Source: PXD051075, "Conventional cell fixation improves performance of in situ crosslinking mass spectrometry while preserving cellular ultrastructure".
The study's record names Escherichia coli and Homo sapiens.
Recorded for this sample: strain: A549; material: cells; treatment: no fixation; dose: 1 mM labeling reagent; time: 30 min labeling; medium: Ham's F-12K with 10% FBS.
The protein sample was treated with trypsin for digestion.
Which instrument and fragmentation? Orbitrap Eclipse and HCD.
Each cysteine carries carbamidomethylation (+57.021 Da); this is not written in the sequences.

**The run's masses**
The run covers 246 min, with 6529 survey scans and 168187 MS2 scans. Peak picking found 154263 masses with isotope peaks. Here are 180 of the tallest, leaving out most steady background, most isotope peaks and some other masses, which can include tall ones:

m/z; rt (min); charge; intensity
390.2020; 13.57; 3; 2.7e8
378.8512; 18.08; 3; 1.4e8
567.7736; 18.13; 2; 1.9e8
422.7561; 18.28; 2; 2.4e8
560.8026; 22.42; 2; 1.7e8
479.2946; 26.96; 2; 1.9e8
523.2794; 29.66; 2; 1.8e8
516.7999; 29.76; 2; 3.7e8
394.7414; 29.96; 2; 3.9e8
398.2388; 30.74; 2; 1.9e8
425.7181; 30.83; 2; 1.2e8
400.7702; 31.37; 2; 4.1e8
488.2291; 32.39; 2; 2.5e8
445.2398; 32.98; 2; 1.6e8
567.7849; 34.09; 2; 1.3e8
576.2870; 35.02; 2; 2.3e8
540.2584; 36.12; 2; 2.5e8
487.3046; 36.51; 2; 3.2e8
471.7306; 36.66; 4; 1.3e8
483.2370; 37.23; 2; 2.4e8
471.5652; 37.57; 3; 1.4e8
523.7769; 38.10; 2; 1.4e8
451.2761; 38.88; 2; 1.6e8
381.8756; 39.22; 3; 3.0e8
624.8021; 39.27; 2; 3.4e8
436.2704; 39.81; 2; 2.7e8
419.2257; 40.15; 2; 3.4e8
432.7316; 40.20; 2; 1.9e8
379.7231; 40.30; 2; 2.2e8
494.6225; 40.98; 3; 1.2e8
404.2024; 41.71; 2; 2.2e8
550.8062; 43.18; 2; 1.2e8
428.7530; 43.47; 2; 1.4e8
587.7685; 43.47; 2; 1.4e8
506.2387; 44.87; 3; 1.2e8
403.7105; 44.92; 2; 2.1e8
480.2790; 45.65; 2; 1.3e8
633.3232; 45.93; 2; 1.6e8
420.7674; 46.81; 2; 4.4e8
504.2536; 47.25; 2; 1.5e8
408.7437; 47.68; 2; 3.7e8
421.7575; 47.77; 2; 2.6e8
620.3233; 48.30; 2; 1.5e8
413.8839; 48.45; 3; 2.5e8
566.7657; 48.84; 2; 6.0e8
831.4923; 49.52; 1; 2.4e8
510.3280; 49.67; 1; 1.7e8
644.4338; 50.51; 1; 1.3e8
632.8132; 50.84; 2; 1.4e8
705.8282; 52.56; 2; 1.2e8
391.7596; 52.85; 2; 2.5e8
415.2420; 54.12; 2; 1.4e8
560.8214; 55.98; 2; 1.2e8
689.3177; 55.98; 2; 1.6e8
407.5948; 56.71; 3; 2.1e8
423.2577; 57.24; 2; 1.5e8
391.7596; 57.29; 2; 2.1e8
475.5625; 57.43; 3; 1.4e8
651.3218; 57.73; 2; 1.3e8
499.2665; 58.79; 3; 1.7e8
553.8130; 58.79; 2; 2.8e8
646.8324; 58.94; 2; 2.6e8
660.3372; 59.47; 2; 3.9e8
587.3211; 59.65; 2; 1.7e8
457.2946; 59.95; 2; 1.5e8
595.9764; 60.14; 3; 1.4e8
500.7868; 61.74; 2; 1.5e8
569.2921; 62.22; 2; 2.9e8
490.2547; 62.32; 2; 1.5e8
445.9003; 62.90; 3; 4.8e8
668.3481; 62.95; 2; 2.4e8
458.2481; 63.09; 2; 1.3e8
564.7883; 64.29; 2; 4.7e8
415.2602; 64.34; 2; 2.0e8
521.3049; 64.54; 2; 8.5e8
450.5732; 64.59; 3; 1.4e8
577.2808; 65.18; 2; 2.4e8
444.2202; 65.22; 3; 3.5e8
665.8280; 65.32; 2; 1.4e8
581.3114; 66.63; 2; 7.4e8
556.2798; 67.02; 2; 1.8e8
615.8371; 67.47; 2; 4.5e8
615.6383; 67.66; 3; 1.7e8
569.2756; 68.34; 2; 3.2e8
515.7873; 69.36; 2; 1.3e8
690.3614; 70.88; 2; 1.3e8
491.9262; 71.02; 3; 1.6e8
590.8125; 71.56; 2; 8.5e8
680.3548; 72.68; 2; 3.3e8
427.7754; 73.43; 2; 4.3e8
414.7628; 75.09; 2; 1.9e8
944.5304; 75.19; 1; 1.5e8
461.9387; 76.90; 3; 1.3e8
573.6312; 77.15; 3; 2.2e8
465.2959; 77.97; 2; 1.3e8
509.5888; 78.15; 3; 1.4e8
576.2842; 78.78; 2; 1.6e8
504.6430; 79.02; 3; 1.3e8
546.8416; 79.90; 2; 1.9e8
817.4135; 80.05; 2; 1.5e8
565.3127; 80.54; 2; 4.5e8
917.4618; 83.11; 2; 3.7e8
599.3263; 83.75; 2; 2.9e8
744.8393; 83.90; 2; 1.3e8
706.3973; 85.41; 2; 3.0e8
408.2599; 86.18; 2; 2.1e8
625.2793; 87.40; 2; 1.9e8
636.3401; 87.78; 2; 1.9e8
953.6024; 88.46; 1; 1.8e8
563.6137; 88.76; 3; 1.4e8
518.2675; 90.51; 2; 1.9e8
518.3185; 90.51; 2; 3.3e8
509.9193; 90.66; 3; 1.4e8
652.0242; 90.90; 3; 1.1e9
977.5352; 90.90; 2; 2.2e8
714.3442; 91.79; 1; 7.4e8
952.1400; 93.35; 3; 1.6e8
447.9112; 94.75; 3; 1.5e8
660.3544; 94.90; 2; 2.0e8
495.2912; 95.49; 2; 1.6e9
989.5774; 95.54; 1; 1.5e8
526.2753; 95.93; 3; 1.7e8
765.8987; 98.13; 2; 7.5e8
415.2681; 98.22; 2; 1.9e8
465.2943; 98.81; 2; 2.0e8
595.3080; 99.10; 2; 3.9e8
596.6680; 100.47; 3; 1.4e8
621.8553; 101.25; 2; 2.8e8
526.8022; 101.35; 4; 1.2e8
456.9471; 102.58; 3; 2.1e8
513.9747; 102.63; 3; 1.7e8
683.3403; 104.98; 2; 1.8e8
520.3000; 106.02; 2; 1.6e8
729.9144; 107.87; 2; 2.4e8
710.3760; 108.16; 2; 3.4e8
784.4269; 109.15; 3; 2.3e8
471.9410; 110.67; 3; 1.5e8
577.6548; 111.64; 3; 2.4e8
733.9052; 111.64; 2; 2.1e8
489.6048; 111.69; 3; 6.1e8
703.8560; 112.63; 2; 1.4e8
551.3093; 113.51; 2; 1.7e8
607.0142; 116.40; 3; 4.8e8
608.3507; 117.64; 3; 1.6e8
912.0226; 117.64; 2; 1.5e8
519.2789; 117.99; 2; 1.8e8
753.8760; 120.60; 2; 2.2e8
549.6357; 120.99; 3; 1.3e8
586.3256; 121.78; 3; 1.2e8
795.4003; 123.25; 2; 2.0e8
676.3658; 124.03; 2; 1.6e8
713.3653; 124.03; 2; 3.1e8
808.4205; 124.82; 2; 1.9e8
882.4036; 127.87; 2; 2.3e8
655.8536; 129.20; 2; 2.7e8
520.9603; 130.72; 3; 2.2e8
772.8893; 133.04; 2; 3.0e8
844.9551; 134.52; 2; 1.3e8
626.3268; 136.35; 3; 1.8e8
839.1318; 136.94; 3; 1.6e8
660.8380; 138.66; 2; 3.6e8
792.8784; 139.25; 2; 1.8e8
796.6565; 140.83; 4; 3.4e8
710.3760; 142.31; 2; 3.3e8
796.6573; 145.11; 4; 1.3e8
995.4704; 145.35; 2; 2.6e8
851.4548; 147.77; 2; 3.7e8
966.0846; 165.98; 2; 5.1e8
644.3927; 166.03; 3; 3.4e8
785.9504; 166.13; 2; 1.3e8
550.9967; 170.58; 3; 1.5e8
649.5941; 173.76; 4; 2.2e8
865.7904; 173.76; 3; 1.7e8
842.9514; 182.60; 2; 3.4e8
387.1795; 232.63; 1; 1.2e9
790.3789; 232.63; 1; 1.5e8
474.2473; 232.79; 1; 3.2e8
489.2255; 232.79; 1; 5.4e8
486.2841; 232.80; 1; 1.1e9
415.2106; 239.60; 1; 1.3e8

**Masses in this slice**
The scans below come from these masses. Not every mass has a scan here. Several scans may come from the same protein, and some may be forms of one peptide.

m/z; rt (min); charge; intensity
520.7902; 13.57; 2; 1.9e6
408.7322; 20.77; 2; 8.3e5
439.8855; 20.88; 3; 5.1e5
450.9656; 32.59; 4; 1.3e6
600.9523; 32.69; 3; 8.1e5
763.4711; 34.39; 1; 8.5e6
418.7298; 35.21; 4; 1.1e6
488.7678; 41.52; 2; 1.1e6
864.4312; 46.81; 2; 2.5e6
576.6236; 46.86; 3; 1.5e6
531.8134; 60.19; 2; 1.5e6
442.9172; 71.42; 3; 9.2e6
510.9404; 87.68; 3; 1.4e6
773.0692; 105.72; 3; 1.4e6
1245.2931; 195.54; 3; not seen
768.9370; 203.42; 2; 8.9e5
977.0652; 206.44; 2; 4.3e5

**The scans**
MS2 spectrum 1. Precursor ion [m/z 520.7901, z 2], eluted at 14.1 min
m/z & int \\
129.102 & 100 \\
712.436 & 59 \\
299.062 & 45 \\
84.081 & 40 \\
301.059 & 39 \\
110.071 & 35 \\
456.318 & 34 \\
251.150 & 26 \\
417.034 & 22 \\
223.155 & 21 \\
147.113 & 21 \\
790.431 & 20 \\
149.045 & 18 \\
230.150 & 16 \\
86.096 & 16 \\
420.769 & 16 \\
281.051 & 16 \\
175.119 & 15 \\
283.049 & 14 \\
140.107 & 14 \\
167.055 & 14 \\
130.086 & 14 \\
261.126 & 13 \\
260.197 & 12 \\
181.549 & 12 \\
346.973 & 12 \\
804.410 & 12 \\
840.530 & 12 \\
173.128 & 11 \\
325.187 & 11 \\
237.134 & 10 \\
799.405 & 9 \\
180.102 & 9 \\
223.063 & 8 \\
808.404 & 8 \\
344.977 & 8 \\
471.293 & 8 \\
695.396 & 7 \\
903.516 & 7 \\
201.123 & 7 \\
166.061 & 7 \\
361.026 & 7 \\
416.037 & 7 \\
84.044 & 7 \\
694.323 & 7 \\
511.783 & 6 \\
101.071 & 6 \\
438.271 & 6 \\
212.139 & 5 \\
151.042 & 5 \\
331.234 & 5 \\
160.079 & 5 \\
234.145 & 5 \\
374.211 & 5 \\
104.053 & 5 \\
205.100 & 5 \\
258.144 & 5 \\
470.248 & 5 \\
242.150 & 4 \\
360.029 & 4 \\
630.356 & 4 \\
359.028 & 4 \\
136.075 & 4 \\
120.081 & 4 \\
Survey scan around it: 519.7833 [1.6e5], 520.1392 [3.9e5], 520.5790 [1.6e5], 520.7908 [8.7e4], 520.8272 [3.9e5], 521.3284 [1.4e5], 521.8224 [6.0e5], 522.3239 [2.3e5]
Peptide matches:
* HLTASEAK[+56.0262]K [0.65]
From: Flap endonuclease 1 (FEN1, P39748), if the peptide is right
Fragment matches: 84.044 -> E-H2O immonium, 84.081 -> K-NH3 immonium, 86.096 -> L/I immonium, 110.071 -> H immonium, 129.102 -> y1-H2O, 130.086 -> y1-NH3, 147.113 -> y1, 223.155 -> a2, 251.150 -> b2, 331.234 -> y2, 511.783 -> precursor-H2O²⁺, 790.431 -> y7, 903.516 -> y8

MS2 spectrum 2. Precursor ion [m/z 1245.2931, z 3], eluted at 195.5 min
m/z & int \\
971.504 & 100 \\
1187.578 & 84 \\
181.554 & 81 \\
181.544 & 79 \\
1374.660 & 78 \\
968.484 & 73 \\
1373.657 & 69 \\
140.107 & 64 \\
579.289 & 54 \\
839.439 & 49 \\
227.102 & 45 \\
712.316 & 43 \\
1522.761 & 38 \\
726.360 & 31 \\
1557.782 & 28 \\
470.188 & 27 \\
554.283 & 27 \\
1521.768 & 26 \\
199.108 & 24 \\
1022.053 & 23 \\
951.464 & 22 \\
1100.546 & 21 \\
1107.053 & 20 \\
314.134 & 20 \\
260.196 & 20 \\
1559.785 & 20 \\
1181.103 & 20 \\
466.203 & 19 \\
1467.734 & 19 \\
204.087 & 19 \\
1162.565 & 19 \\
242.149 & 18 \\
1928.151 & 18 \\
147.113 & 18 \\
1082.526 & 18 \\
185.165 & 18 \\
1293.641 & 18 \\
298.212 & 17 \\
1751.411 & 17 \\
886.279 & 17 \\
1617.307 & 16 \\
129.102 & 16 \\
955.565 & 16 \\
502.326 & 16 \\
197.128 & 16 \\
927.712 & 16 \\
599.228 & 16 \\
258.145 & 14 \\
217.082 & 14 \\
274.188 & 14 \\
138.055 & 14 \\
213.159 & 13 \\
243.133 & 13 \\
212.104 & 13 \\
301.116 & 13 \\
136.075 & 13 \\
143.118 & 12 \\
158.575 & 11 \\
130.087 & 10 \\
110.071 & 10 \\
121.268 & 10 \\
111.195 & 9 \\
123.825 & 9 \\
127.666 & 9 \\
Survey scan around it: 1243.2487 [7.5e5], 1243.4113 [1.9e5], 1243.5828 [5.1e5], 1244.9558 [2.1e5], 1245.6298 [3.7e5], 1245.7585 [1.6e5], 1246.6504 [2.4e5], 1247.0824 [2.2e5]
Peptide matches:
* EAHQLFLEPEVLDPESVELK[+56.0262]WSEPNEEELIK selected as M+1 [0.90]
From: Flap endonuclease 1 (FEN1, P39748)
Fragment matches: 110.071 -> H immonium, 129.102 -> y1-H2O, 130.087 -> y1-NH3, 147.113 -> y1, 185.165 -> int(VL-CO), 199.108 -> int(EP-CO), 212.104 -> int(PN), 213.159 -> int(VL), 217.082 -> int(ES), 227.102 -> int(EP), 242.149 -> int(QL), 243.133 -> int(LE), 260.196 -> y2, 298.212 -> int(LK[+56.0262]), 314.134 -> int(PES), 466.203 -> b4, 470.188 -> int(EPNE), 502.326 -> y4, 554.283 -> int(PEVLD), 579.289 -> b5, 599.228 -> int(PNEEE), 712.316 -> int(PNEEEL), 726.360 -> b6, 839.439 -> b7, 951.464 -> b8-NH3, 968.484 -> b8, 971.504 -> y8, 1082.526 -> y9-H2O, 1100.546 -> y9, 1187.578 -> y10, 1293.641 -> b11, 1373.657 -> y11, 1374.660 -> y11 isotope, 1521.768 -> b13, 1522.761 -> b13 isotope, 1557.782 -> y12

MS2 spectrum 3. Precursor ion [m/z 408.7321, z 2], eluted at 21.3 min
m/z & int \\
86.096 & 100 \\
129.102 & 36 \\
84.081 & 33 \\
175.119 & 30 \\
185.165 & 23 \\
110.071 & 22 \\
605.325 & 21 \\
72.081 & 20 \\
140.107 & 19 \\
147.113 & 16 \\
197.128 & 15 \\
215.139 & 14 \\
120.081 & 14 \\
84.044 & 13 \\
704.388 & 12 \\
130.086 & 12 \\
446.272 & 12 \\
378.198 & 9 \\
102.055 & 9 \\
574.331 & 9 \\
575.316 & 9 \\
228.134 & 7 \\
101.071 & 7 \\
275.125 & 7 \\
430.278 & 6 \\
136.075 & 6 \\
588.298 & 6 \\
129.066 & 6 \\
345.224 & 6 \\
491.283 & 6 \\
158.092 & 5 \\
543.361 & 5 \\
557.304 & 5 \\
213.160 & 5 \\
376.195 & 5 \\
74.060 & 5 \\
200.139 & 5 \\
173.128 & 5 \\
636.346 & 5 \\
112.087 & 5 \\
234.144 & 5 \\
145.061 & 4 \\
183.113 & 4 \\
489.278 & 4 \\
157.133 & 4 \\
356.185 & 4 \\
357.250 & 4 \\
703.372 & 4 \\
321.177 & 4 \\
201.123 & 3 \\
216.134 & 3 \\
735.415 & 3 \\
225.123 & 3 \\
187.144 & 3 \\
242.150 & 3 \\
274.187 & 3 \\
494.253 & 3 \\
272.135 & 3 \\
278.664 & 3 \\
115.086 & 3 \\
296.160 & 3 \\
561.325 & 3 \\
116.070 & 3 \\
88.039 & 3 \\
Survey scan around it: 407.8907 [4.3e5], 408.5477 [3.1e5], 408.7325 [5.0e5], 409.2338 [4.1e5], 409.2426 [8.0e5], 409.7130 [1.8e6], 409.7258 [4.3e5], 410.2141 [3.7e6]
Peptide matches:
* SGELAK[+56.0262]R [0.55]
From: Flap endonuclease 1 (FEN1, P39748) (or a close relative), if the peptide is right
Fragment matches: 84.044 -> E-H2O immonium, 86.096 -> L/I immonium, 102.055 -> E immonium, 112.087 -> R-NH3 immonium, 145.061 -> b2, 158.092 -> y1-NH3, 175.119 -> y1, 430.278 -> y3, 543.361 -> y4

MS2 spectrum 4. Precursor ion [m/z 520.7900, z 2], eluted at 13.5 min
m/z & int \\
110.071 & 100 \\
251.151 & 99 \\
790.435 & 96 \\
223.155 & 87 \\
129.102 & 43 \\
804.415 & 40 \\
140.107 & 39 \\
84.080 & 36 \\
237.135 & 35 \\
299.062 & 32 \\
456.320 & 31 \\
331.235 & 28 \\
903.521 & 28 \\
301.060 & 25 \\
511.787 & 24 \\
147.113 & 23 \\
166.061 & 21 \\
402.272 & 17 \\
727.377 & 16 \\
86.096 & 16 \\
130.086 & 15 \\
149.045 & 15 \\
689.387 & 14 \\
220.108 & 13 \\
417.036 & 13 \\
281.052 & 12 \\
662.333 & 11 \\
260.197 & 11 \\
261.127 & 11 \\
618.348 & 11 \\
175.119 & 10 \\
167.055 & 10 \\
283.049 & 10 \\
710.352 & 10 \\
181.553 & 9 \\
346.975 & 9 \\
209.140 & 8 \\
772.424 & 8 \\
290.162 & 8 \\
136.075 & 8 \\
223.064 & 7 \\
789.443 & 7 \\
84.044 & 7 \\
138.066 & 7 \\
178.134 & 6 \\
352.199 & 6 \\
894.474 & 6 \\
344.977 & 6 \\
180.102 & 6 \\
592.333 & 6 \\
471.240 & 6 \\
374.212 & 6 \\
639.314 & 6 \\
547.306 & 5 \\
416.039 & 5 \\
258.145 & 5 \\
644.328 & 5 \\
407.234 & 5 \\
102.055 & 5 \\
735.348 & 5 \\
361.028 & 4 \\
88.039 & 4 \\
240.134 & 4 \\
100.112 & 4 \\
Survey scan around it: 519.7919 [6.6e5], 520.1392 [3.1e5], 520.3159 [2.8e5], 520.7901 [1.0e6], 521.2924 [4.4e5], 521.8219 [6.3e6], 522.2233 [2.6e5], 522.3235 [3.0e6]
Peptide matches:
* HLTASEAK[+56.0262]K [0.90]
From: Flap endonuclease 1 (FEN1, P39748)
Fragment matches: 84.044 -> E-H2O immonium, 84.080 -> K-NH3 immonium, 86.096 -> L/I immonium, 102.055 -> E immonium, 110.071 -> H immonium, 129.102 -> y1-H2O, 130.086 -> y1-NH3, 147.113 -> y1, 223.155 -> a2, 251.151 -> b2, 331.235 -> y2, 352.199 -> b3, 402.272 -> y3, 511.787 -> precursor-H2O²⁺, 618.348 -> y5, 639.314 -> b6, 689.387 -> y6, 710.352 -> b7, 772.424 -> y7-H2O, 790.435 -> y7, 894.474 -> b8, 903.521 -> y8

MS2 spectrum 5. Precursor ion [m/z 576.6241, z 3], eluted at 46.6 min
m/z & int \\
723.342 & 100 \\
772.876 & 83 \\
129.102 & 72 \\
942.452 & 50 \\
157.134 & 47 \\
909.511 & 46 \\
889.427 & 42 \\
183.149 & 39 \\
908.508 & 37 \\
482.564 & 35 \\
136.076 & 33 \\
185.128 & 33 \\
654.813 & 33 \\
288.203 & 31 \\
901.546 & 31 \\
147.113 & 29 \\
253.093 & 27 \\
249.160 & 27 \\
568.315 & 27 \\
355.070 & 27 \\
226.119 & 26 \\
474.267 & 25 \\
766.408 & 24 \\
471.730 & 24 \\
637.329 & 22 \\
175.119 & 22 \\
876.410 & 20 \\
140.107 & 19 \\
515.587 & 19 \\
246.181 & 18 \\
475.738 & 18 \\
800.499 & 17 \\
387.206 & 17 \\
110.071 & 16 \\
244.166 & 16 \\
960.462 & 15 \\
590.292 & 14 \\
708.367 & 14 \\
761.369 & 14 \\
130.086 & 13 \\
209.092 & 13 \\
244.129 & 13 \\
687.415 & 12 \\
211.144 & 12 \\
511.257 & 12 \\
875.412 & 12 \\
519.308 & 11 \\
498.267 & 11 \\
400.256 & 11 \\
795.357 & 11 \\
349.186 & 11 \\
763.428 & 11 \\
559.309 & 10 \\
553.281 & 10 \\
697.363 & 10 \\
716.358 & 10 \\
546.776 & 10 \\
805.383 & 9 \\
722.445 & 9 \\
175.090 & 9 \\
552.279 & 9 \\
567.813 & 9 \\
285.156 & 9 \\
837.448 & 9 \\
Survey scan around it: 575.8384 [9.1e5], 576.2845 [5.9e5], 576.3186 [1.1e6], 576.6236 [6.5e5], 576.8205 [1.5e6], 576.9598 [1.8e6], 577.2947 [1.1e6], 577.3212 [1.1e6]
Peptide matches:
* QLQQAQAAGAEQEVEK [0.90]
From: Flap endonuclease 1 (FEN1, P39748)
Fragment matches: 129.102 -> y1-H2O, 130.086 -> y1-NH3, 147.113 -> y1, 471.730 -> y9-H2O²⁺, 498.267 -> b4, 552.279 -> b5-NH3, 697.363 -> b6, 761.369 -> y6, 889.427 -> y8, 942.452 -> y9-H2O, 960.462 -> y9

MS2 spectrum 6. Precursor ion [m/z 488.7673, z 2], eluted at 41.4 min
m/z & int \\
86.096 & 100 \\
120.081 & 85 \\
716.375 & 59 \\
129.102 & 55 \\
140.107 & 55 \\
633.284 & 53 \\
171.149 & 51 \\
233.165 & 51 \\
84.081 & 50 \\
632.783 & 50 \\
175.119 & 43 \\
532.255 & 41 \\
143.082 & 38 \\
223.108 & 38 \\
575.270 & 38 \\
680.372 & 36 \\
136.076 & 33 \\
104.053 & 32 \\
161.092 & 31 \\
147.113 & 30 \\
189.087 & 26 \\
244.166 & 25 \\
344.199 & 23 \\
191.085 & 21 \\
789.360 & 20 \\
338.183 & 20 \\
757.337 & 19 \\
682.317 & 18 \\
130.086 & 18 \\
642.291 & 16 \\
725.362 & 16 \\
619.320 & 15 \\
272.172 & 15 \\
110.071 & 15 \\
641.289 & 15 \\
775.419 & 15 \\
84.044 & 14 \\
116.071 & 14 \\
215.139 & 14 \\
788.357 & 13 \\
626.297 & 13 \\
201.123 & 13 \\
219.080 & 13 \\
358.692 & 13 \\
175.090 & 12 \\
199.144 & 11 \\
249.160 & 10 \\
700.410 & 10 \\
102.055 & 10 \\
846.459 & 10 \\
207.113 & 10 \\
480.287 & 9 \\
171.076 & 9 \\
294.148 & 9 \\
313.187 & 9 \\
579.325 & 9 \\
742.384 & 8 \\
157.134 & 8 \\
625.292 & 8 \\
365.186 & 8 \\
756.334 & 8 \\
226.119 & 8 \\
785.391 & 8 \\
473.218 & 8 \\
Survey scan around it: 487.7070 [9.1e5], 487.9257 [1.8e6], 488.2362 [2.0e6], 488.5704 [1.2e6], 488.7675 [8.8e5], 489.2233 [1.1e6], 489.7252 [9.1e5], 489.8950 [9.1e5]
Peptide matches:
* FIK[+56.0262]GACPK [0.65]
From: DNA mismatch repair protein Msh6 (MSH6, P52701), if the peptide is right
Fragment matches: 84.081 -> K-NH3 immonium, 86.096 -> L/I immonium, 120.081 -> F immonium, 129.102 -> y1-H2O, 130.086 -> y1-NH3, 147.113 -> y1, 233.165 -> a2, 244.166 -> y2, 313.187 -> int(K[+56.0262]GA), 358.692 -> y6²⁺, 473.218 -> int(K[+56.0262]GAC), 532.255 -> y5, 716.375 -> y6

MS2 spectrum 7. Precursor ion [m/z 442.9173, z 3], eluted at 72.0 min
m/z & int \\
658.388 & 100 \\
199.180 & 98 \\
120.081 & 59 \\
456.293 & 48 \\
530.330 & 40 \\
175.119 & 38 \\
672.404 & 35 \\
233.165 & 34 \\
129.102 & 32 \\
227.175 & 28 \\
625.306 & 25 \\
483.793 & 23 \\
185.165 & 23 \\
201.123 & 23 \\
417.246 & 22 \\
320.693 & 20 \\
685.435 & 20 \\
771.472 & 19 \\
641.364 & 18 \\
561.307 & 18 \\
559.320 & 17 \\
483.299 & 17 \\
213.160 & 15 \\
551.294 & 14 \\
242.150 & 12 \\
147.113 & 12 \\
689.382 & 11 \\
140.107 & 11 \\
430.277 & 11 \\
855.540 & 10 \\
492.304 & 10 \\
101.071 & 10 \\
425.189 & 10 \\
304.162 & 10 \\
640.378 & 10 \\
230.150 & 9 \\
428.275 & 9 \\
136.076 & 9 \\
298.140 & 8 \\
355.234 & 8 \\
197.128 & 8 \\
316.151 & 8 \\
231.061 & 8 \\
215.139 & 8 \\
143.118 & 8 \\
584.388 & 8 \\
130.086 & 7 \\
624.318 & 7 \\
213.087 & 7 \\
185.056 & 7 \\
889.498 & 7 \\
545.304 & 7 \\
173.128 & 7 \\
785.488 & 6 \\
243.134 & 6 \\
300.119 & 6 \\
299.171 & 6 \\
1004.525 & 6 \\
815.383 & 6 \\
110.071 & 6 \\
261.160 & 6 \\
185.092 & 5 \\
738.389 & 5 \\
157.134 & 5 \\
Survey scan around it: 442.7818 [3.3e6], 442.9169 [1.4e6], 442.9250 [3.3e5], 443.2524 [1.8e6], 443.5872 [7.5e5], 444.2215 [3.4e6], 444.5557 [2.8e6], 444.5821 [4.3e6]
Peptide matches:
* K[+56.0262]LANLINAEER [0.20]
* KLENSPLGEALR [0.15]
Another sequence also explains some of the peaks.
From: DNA mismatch repair protein Msh6 (MSH6, P52701), if the peptide is right
Fragment matches (best match): 157.134 -> a1, 175.119 -> y1, 242.150 -> b4²⁺, 304.162 -> y2, 355.234 -> b6²⁺

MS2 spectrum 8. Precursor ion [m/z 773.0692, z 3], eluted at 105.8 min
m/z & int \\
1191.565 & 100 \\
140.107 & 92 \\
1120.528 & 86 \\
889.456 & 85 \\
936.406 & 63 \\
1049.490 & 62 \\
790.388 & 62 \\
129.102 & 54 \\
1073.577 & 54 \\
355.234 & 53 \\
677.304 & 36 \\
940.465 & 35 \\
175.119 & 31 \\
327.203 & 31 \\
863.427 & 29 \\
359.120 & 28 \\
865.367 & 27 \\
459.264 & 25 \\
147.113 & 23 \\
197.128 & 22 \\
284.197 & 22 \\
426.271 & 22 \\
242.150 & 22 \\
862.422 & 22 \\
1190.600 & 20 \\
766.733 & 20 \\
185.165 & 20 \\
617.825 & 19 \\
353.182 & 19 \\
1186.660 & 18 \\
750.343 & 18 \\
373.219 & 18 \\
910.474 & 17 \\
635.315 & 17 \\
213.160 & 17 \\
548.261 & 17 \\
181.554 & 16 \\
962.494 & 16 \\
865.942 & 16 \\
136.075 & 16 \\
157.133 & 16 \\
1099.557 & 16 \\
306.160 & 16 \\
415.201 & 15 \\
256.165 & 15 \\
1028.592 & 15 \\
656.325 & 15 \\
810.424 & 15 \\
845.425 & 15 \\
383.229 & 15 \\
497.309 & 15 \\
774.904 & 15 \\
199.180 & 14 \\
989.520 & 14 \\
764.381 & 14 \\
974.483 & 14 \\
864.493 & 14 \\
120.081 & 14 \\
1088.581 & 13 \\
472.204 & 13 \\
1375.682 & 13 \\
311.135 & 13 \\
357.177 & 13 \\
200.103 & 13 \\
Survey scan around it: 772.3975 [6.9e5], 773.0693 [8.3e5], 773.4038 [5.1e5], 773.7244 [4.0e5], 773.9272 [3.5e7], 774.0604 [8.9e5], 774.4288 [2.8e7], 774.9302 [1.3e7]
Peptide matches:
* QLQQAQAAGAEQEVEK[+56.0262]FTKR selected as M+1 [0.20]
* QLQQAQAAGAEQEVEKFTK[+56.0262]R selected as M+1 [0.20]
The peaks do not settle the modification site.
From: Flap endonuclease 1 (FEN1, P39748), if the peptide is right
Fragment matches (best match): 120.081 -> F immonium, 175.119 -> y1, 242.150 -> b2, 353.182 -> b3-NH3, 766.733 -> precursor-H2O³⁺, 774.904 -> y13²⁺, 810.424 -> y14²⁺, 864.493 -> y6, 865.942 -> y15-NH3²⁺

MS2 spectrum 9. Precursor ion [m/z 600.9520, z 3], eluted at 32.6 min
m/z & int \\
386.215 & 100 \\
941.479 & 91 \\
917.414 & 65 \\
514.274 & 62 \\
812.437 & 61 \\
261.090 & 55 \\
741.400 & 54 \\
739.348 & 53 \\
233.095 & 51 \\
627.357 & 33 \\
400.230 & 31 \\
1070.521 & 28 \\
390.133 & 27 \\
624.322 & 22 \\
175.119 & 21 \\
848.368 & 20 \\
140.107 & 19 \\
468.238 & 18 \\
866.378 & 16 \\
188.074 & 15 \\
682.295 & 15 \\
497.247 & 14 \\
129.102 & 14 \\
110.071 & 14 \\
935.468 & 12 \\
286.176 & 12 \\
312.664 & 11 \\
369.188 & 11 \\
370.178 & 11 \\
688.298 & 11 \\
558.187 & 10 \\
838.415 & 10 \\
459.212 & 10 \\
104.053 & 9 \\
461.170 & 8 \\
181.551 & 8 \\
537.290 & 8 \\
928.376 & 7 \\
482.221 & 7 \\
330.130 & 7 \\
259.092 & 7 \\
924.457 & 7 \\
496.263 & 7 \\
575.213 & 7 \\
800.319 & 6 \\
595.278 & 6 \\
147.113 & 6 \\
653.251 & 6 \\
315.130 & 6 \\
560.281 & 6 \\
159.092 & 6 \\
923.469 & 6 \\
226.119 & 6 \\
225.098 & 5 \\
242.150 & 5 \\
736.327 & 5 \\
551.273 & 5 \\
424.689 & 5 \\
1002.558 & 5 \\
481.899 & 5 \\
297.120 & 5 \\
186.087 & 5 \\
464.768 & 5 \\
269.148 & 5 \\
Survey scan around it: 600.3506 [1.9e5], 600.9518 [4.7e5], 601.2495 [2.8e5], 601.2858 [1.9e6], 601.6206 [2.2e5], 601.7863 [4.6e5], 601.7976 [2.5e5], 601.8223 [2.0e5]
Peptide matches:
* WATHGEPSPVN[+0.9840]SHPQR [0.99]
From: Glutamine--fructose-6-phosphate aminotransferase [isomerizing] 1 (GFPT1, Q06210)
Fragment matches: 110.071 -> H immonium, 159.092 -> W immonium, 175.119 -> y1, 269.148 -> y4²⁺, 312.664 -> y5²⁺, 370.178 -> y6²⁺, 400.230 -> y3, 424.689 -> b8-H2O²⁺, 468.238 -> y8²⁺, 482.221 -> b9²⁺, 537.290 -> y4, 551.273 -> y10-H2O²⁺, 560.281 -> y10²⁺, 595.278 -> precursor-NH3³⁺, 624.322 -> y5, 682.295 -> b6, 739.348 -> y6, 838.415 -> y7, 848.368 -> b8-H2O, 866.378 -> b8, 935.468 -> y8

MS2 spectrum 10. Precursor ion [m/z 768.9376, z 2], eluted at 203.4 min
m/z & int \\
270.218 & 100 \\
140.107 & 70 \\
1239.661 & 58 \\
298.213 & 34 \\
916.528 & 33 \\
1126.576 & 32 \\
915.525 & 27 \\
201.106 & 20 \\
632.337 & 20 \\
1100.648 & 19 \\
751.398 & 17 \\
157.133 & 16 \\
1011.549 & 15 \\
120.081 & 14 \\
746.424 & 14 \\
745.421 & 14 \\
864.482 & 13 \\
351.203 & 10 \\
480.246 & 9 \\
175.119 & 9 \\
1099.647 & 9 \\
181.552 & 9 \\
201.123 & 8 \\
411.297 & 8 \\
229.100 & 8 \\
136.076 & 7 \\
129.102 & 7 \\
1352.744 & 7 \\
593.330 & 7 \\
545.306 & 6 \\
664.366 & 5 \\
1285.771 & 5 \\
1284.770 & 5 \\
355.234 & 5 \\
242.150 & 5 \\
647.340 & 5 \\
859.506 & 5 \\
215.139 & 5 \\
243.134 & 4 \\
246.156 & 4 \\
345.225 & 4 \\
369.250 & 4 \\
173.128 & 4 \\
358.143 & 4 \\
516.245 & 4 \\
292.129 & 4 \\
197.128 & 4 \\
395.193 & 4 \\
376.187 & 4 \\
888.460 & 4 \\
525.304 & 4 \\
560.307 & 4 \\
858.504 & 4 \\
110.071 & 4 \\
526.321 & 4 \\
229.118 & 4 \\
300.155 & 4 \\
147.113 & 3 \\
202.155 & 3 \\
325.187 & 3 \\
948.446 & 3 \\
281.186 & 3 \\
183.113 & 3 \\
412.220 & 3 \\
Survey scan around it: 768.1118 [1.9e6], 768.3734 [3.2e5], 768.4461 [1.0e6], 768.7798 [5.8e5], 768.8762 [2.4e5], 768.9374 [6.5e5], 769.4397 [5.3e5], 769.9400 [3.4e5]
Peptide matches:
* K[+56.0262]IIDFLSALEGFK [0.90]
From: DNA mismatch repair protein Msh6 (MSH6, P52701)
Fragment matches: 120.081 -> F immonium, 129.102 -> y1-H2O, 147.113 -> y1, 157.133 -> a1, 173.128 -> int(LS-CO), 183.113 -> int(LS-H2O), 201.123 -> int(LS), 215.139 -> int(LE-CO), 229.118 -> int(ID), 243.134 -> int(LE), 270.218 -> a2, 281.186 -> b2-NH3, 298.213 -> b2, 300.155 -> int(LEG), 351.203 -> y3, 376.187 -> int(IDF), 411.297 -> b3, 480.246 -> y4, 526.321 -> b4, 593.330 -> y5, 647.340 -> y6-NH3, 664.366 -> y6, 751.398 -> y7, 864.482 -> y8, 1011.549 -> y9, 1126.576 -> y10, 1239.661 -> y11, 1352.744 -> y12

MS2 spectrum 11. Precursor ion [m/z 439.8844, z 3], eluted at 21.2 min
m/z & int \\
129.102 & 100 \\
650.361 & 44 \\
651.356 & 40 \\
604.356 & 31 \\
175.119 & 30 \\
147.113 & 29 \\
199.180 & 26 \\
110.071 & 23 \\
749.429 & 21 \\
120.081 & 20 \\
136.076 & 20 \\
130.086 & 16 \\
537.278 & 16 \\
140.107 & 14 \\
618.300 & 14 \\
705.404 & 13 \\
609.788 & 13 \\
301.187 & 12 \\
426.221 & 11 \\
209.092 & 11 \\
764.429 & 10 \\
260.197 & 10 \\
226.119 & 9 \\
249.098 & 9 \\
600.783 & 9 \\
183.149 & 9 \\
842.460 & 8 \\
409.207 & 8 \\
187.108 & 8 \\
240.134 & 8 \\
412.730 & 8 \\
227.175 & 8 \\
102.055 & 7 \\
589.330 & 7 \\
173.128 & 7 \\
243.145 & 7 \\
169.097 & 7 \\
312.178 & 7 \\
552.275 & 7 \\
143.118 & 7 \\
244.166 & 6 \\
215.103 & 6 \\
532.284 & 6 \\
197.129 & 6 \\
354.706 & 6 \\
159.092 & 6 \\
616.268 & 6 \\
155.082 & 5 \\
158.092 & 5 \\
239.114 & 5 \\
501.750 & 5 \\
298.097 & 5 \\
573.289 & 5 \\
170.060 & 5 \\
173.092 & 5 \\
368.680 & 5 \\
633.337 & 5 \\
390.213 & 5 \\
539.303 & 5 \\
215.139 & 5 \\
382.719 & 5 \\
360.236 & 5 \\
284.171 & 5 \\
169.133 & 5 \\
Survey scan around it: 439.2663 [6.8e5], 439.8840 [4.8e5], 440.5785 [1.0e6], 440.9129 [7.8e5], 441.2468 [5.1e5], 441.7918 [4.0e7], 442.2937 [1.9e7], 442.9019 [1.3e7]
Peptide matches:
* VDTCHTPFGKR [0.99]
From: DNA mismatch repair protein Msh6 (MSH6, P52701)
Fragment matches: 110.071 -> H immonium, 120.081 -> F immonium, 158.092 -> y1-NH3, 175.119 -> y1, 187.108 -> a2, 215.103 -> b2, 360.236 -> y3, 412.730 -> y7-H2O²⁺, 501.750 -> y8²⁺, 552.275 -> y9²⁺, 600.783 -> y10-H2O²⁺, 604.356 -> y5, 609.788 -> y10²⁺, 705.404 -> y6, 842.460 -> y7

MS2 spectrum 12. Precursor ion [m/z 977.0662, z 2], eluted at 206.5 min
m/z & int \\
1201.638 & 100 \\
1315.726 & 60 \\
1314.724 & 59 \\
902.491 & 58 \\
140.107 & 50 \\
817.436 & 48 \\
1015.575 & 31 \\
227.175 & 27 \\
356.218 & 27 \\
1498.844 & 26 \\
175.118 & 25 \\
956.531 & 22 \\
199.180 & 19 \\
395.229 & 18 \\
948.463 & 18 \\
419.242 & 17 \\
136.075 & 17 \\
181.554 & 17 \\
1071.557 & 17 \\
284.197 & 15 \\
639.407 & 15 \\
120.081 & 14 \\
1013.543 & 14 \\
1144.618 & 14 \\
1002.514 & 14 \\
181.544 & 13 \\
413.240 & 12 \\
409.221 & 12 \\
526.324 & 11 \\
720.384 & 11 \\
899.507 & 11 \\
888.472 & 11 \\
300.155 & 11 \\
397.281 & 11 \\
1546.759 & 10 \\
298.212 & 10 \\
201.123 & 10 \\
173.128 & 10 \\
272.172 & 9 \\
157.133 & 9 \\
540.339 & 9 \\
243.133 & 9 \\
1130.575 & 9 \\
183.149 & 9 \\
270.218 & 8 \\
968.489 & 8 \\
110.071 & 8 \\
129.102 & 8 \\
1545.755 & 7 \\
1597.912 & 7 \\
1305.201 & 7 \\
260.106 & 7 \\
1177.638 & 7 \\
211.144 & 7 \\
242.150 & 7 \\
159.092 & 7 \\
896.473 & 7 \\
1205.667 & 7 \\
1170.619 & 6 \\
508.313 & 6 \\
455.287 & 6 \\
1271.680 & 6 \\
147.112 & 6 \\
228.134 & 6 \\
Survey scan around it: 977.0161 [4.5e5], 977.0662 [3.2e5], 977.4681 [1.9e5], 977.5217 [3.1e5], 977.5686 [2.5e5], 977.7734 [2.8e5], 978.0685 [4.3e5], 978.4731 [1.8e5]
Peptide matches:
* LLEVK[+56.0262]LGELPSWILMR [0.90]
From: ATP synthase F(0) complex subunit f, mitochondrial (ATP5MF, P56134)
Fragment matches: 159.092 -> W immonium, 175.118 -> y1, 183.149 -> int(LP-CO), 199.180 -> a2, 211.144 -> int(LP), 227.175 -> b2, 243.133 -> int(LE), 270.218 -> int(K[+56.0262]L-CO), 284.197 -> int(VK[+56.0262]), 298.212 -> int(K[+56.0262]L), 300.155 -> int(LGE), 356.218 -> b3, 395.229 -> int(EVK[+56.0262]-H2O), 397.281 -> int(VK[+56.0262]L), 413.240 -> int(EVK[+56.0262]), 419.242 -> y3, 455.287 -> b4, 526.324 -> b9²⁺, 639.407 -> b5, 902.491 -> y7, 1015.575 -> y8, 1144.618 -> y9, 1201.638 -> y10, 1314.724 -> y11, 1315.726 -> y11 isotope, 1498.844 -> y12, 1597.912 -> y13

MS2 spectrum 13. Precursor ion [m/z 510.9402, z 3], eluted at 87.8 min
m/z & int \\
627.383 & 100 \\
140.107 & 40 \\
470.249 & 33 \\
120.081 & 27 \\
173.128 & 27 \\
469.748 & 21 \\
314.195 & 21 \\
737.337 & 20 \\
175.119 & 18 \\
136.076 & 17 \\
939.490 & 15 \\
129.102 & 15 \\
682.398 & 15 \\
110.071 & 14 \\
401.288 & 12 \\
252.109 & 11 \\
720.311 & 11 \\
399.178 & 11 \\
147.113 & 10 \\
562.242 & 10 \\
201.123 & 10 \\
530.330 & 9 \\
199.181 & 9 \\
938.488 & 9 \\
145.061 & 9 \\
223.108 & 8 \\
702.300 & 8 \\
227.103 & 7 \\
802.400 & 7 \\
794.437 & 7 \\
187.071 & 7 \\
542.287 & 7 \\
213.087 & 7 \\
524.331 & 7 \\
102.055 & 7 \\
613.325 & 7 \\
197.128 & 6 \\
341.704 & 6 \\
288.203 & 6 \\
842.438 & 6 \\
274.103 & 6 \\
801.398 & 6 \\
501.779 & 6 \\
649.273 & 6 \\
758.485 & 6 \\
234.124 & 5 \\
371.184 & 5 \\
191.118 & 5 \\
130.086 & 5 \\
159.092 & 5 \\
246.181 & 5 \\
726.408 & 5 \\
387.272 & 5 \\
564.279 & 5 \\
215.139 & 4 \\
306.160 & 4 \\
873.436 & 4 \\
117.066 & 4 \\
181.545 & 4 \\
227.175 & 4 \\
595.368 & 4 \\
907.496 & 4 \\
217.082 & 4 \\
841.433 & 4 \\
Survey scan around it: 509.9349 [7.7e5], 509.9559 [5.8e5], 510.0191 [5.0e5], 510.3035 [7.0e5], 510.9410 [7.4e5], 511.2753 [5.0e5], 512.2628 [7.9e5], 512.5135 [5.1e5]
Peptide matches:
* GGHFYSAK[+56.0262]PEILR [0.90]
From: DNA mismatch repair protein Msh6 (MSH6, P52701)
Fragment matches: 102.055 -> E immonium, 110.071 -> H immonium, 120.081 -> F immonium, 136.076 -> Y immonium, 175.119 -> y1, 252.109 -> b3, 288.203 -> y2, 314.195 -> y5²⁺, 371.184 -> a4, 399.178 -> b4, 401.288 -> y3, 530.330 -> y4, 562.242 -> b5, 627.383 -> y5, 649.273 -> b6, 702.300 -> b7-H2O, 720.311 -> b7

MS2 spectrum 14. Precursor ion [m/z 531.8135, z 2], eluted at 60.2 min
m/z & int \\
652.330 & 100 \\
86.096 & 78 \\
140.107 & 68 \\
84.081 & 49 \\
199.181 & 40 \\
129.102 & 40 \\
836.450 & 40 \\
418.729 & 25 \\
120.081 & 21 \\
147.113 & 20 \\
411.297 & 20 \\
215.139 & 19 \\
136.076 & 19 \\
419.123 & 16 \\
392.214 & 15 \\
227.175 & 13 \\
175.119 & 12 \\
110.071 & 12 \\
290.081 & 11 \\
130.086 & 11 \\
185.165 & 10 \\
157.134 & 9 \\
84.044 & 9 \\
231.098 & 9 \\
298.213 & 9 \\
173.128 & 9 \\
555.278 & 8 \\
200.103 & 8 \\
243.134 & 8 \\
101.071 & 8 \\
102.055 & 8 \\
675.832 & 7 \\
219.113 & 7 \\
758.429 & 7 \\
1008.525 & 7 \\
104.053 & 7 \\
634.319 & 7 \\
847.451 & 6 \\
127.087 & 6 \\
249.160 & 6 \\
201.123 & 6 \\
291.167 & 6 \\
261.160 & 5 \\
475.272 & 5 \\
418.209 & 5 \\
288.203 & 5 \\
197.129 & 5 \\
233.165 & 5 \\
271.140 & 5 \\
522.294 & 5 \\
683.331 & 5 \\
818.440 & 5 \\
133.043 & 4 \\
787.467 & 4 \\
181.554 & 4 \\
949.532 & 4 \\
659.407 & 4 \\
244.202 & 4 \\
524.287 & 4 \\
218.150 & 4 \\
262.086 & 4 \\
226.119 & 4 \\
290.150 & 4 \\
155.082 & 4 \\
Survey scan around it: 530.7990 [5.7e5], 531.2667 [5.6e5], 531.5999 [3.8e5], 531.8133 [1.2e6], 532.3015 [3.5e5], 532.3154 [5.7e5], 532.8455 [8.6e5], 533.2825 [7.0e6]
Peptide matches:
* LLK[+56.0262]PYTGSK [0.90]
From: DNA mismatch repair protein Msh6 (MSH6, P52701)
Fragment matches: 84.081 -> K-NH3 immonium, 86.096 -> L/I immonium, 129.102 -> y1-H2O, 130.086 -> y1-NH3, 136.076 -> Y immonium, 147.113 -> y1, 199.181 -> a2, 227.175 -> b2, 291.167 -> y3, 298.213 -> int(LK[+56.0262]), 392.214 -> y4, 411.297 -> b3, 418.729 -> y7²⁺, 475.272 -> y8²⁺, 555.278 -> y5, 634.319 -> y6-H2O, 652.330 -> y6, 818.440 -> y7-H2O, 836.450 -> y7, 949.532 -> y8

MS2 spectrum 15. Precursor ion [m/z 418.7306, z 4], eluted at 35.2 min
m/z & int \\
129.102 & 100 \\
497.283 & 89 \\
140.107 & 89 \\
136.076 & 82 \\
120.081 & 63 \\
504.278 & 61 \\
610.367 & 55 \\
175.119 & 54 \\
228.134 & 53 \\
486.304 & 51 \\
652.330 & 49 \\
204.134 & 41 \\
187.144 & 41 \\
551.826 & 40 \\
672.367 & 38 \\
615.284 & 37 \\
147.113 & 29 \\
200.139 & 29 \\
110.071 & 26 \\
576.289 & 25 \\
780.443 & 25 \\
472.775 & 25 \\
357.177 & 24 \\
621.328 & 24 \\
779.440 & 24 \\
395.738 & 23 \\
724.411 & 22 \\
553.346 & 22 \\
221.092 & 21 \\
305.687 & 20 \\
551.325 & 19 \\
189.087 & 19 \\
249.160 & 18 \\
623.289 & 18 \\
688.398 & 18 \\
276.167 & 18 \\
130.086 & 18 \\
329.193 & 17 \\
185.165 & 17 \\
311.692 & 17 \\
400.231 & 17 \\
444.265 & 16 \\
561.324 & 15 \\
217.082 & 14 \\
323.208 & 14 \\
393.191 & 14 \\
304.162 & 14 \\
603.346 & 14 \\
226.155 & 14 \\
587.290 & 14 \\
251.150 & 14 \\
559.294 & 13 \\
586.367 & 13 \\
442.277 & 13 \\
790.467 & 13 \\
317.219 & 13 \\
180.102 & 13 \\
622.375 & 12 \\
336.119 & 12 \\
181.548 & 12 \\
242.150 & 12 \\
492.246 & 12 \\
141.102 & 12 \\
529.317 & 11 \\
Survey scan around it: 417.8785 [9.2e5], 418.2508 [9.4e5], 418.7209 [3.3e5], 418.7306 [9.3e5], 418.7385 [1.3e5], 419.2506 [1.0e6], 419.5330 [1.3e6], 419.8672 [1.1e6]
Peptide matches:
* RGGGGTELGPPAPPRPR [0.90]
From: 7SK snRNA methylphosphate capping enzyme (MEPCE, Q7L2J0)
Fragment matches: 175.119 -> y1, 311.692 -> y5²⁺, 395.738 -> y7²⁺, 444.265 -> y8²⁺, 472.775 -> y9²⁺, 529.317 -> y10²⁺, 587.290 -> a7, 615.284 -> b7, 622.375 -> y5, 790.467 -> y7

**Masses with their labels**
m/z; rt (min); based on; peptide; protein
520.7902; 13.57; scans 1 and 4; HLTASEAK[+56.0262]K; FEN1
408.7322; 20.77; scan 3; SGELAK[+56.0262]R (uncertain); FEN1 (or a close relative), if the peptide is right
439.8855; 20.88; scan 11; VDTCHTPFGKR; MSH6
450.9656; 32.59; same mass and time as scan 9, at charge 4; WATHGEPSPVN[+0.9840]SHPQR; GFPT1
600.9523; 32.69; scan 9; WATHGEPSPVN[+0.9840]SHPQR; GFPT1
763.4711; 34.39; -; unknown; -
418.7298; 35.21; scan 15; RGGGGTELGPPAPPRPR; MEPCE
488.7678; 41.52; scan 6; FIK[+56.0262]GACPK (uncertain); MSH6, if the peptide is right
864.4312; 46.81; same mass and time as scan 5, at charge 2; QLQQAQAAGAEQEVEK; FEN1
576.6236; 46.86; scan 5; QLQQAQAAGAEQEVEK; FEN1
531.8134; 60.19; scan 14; LLK[+56.0262]PYTGSK; MSH6
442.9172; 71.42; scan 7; K[+56.0262]LANLINAEER (only a guess); MSH6, if the peptide is right
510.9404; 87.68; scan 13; GGHFYSAK[+56.0262]PEILR; MSH6
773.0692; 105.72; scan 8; QLQQAQAAGAEQEVEK[+56.0262]FTKR selected as M+1 (only a guess); FEN1, if the peptide is right
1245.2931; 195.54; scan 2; EAHQLFLEPEVLDPESVELK[+56.0262]WSEPNEEELIK selected as M+1; FEN1
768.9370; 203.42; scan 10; K[+56.0262]IIDFLSALEGFK; MSH6
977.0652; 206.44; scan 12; LLEVK[+56.0262]LGELPSWILMR; ATP5MF

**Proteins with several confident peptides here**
- Scans 2, 4 and 5: 3 peptides of Flap endonuclease 1 (FEN1, P39748). These scans cover residues 110-125, 193-201 and 278-308 of its 380 residues. Scans 1, 3 and 8 may belong here too.
- Scans 10, 11, 13 and 14: 4 peptides of DNA mismatch repair protein Msh6 (MSH6, P52701). These scans cover residues 147-155, 162-174, 762-772 and 854-866 of its 1360 residues. Scans 6 and 7 may belong here too.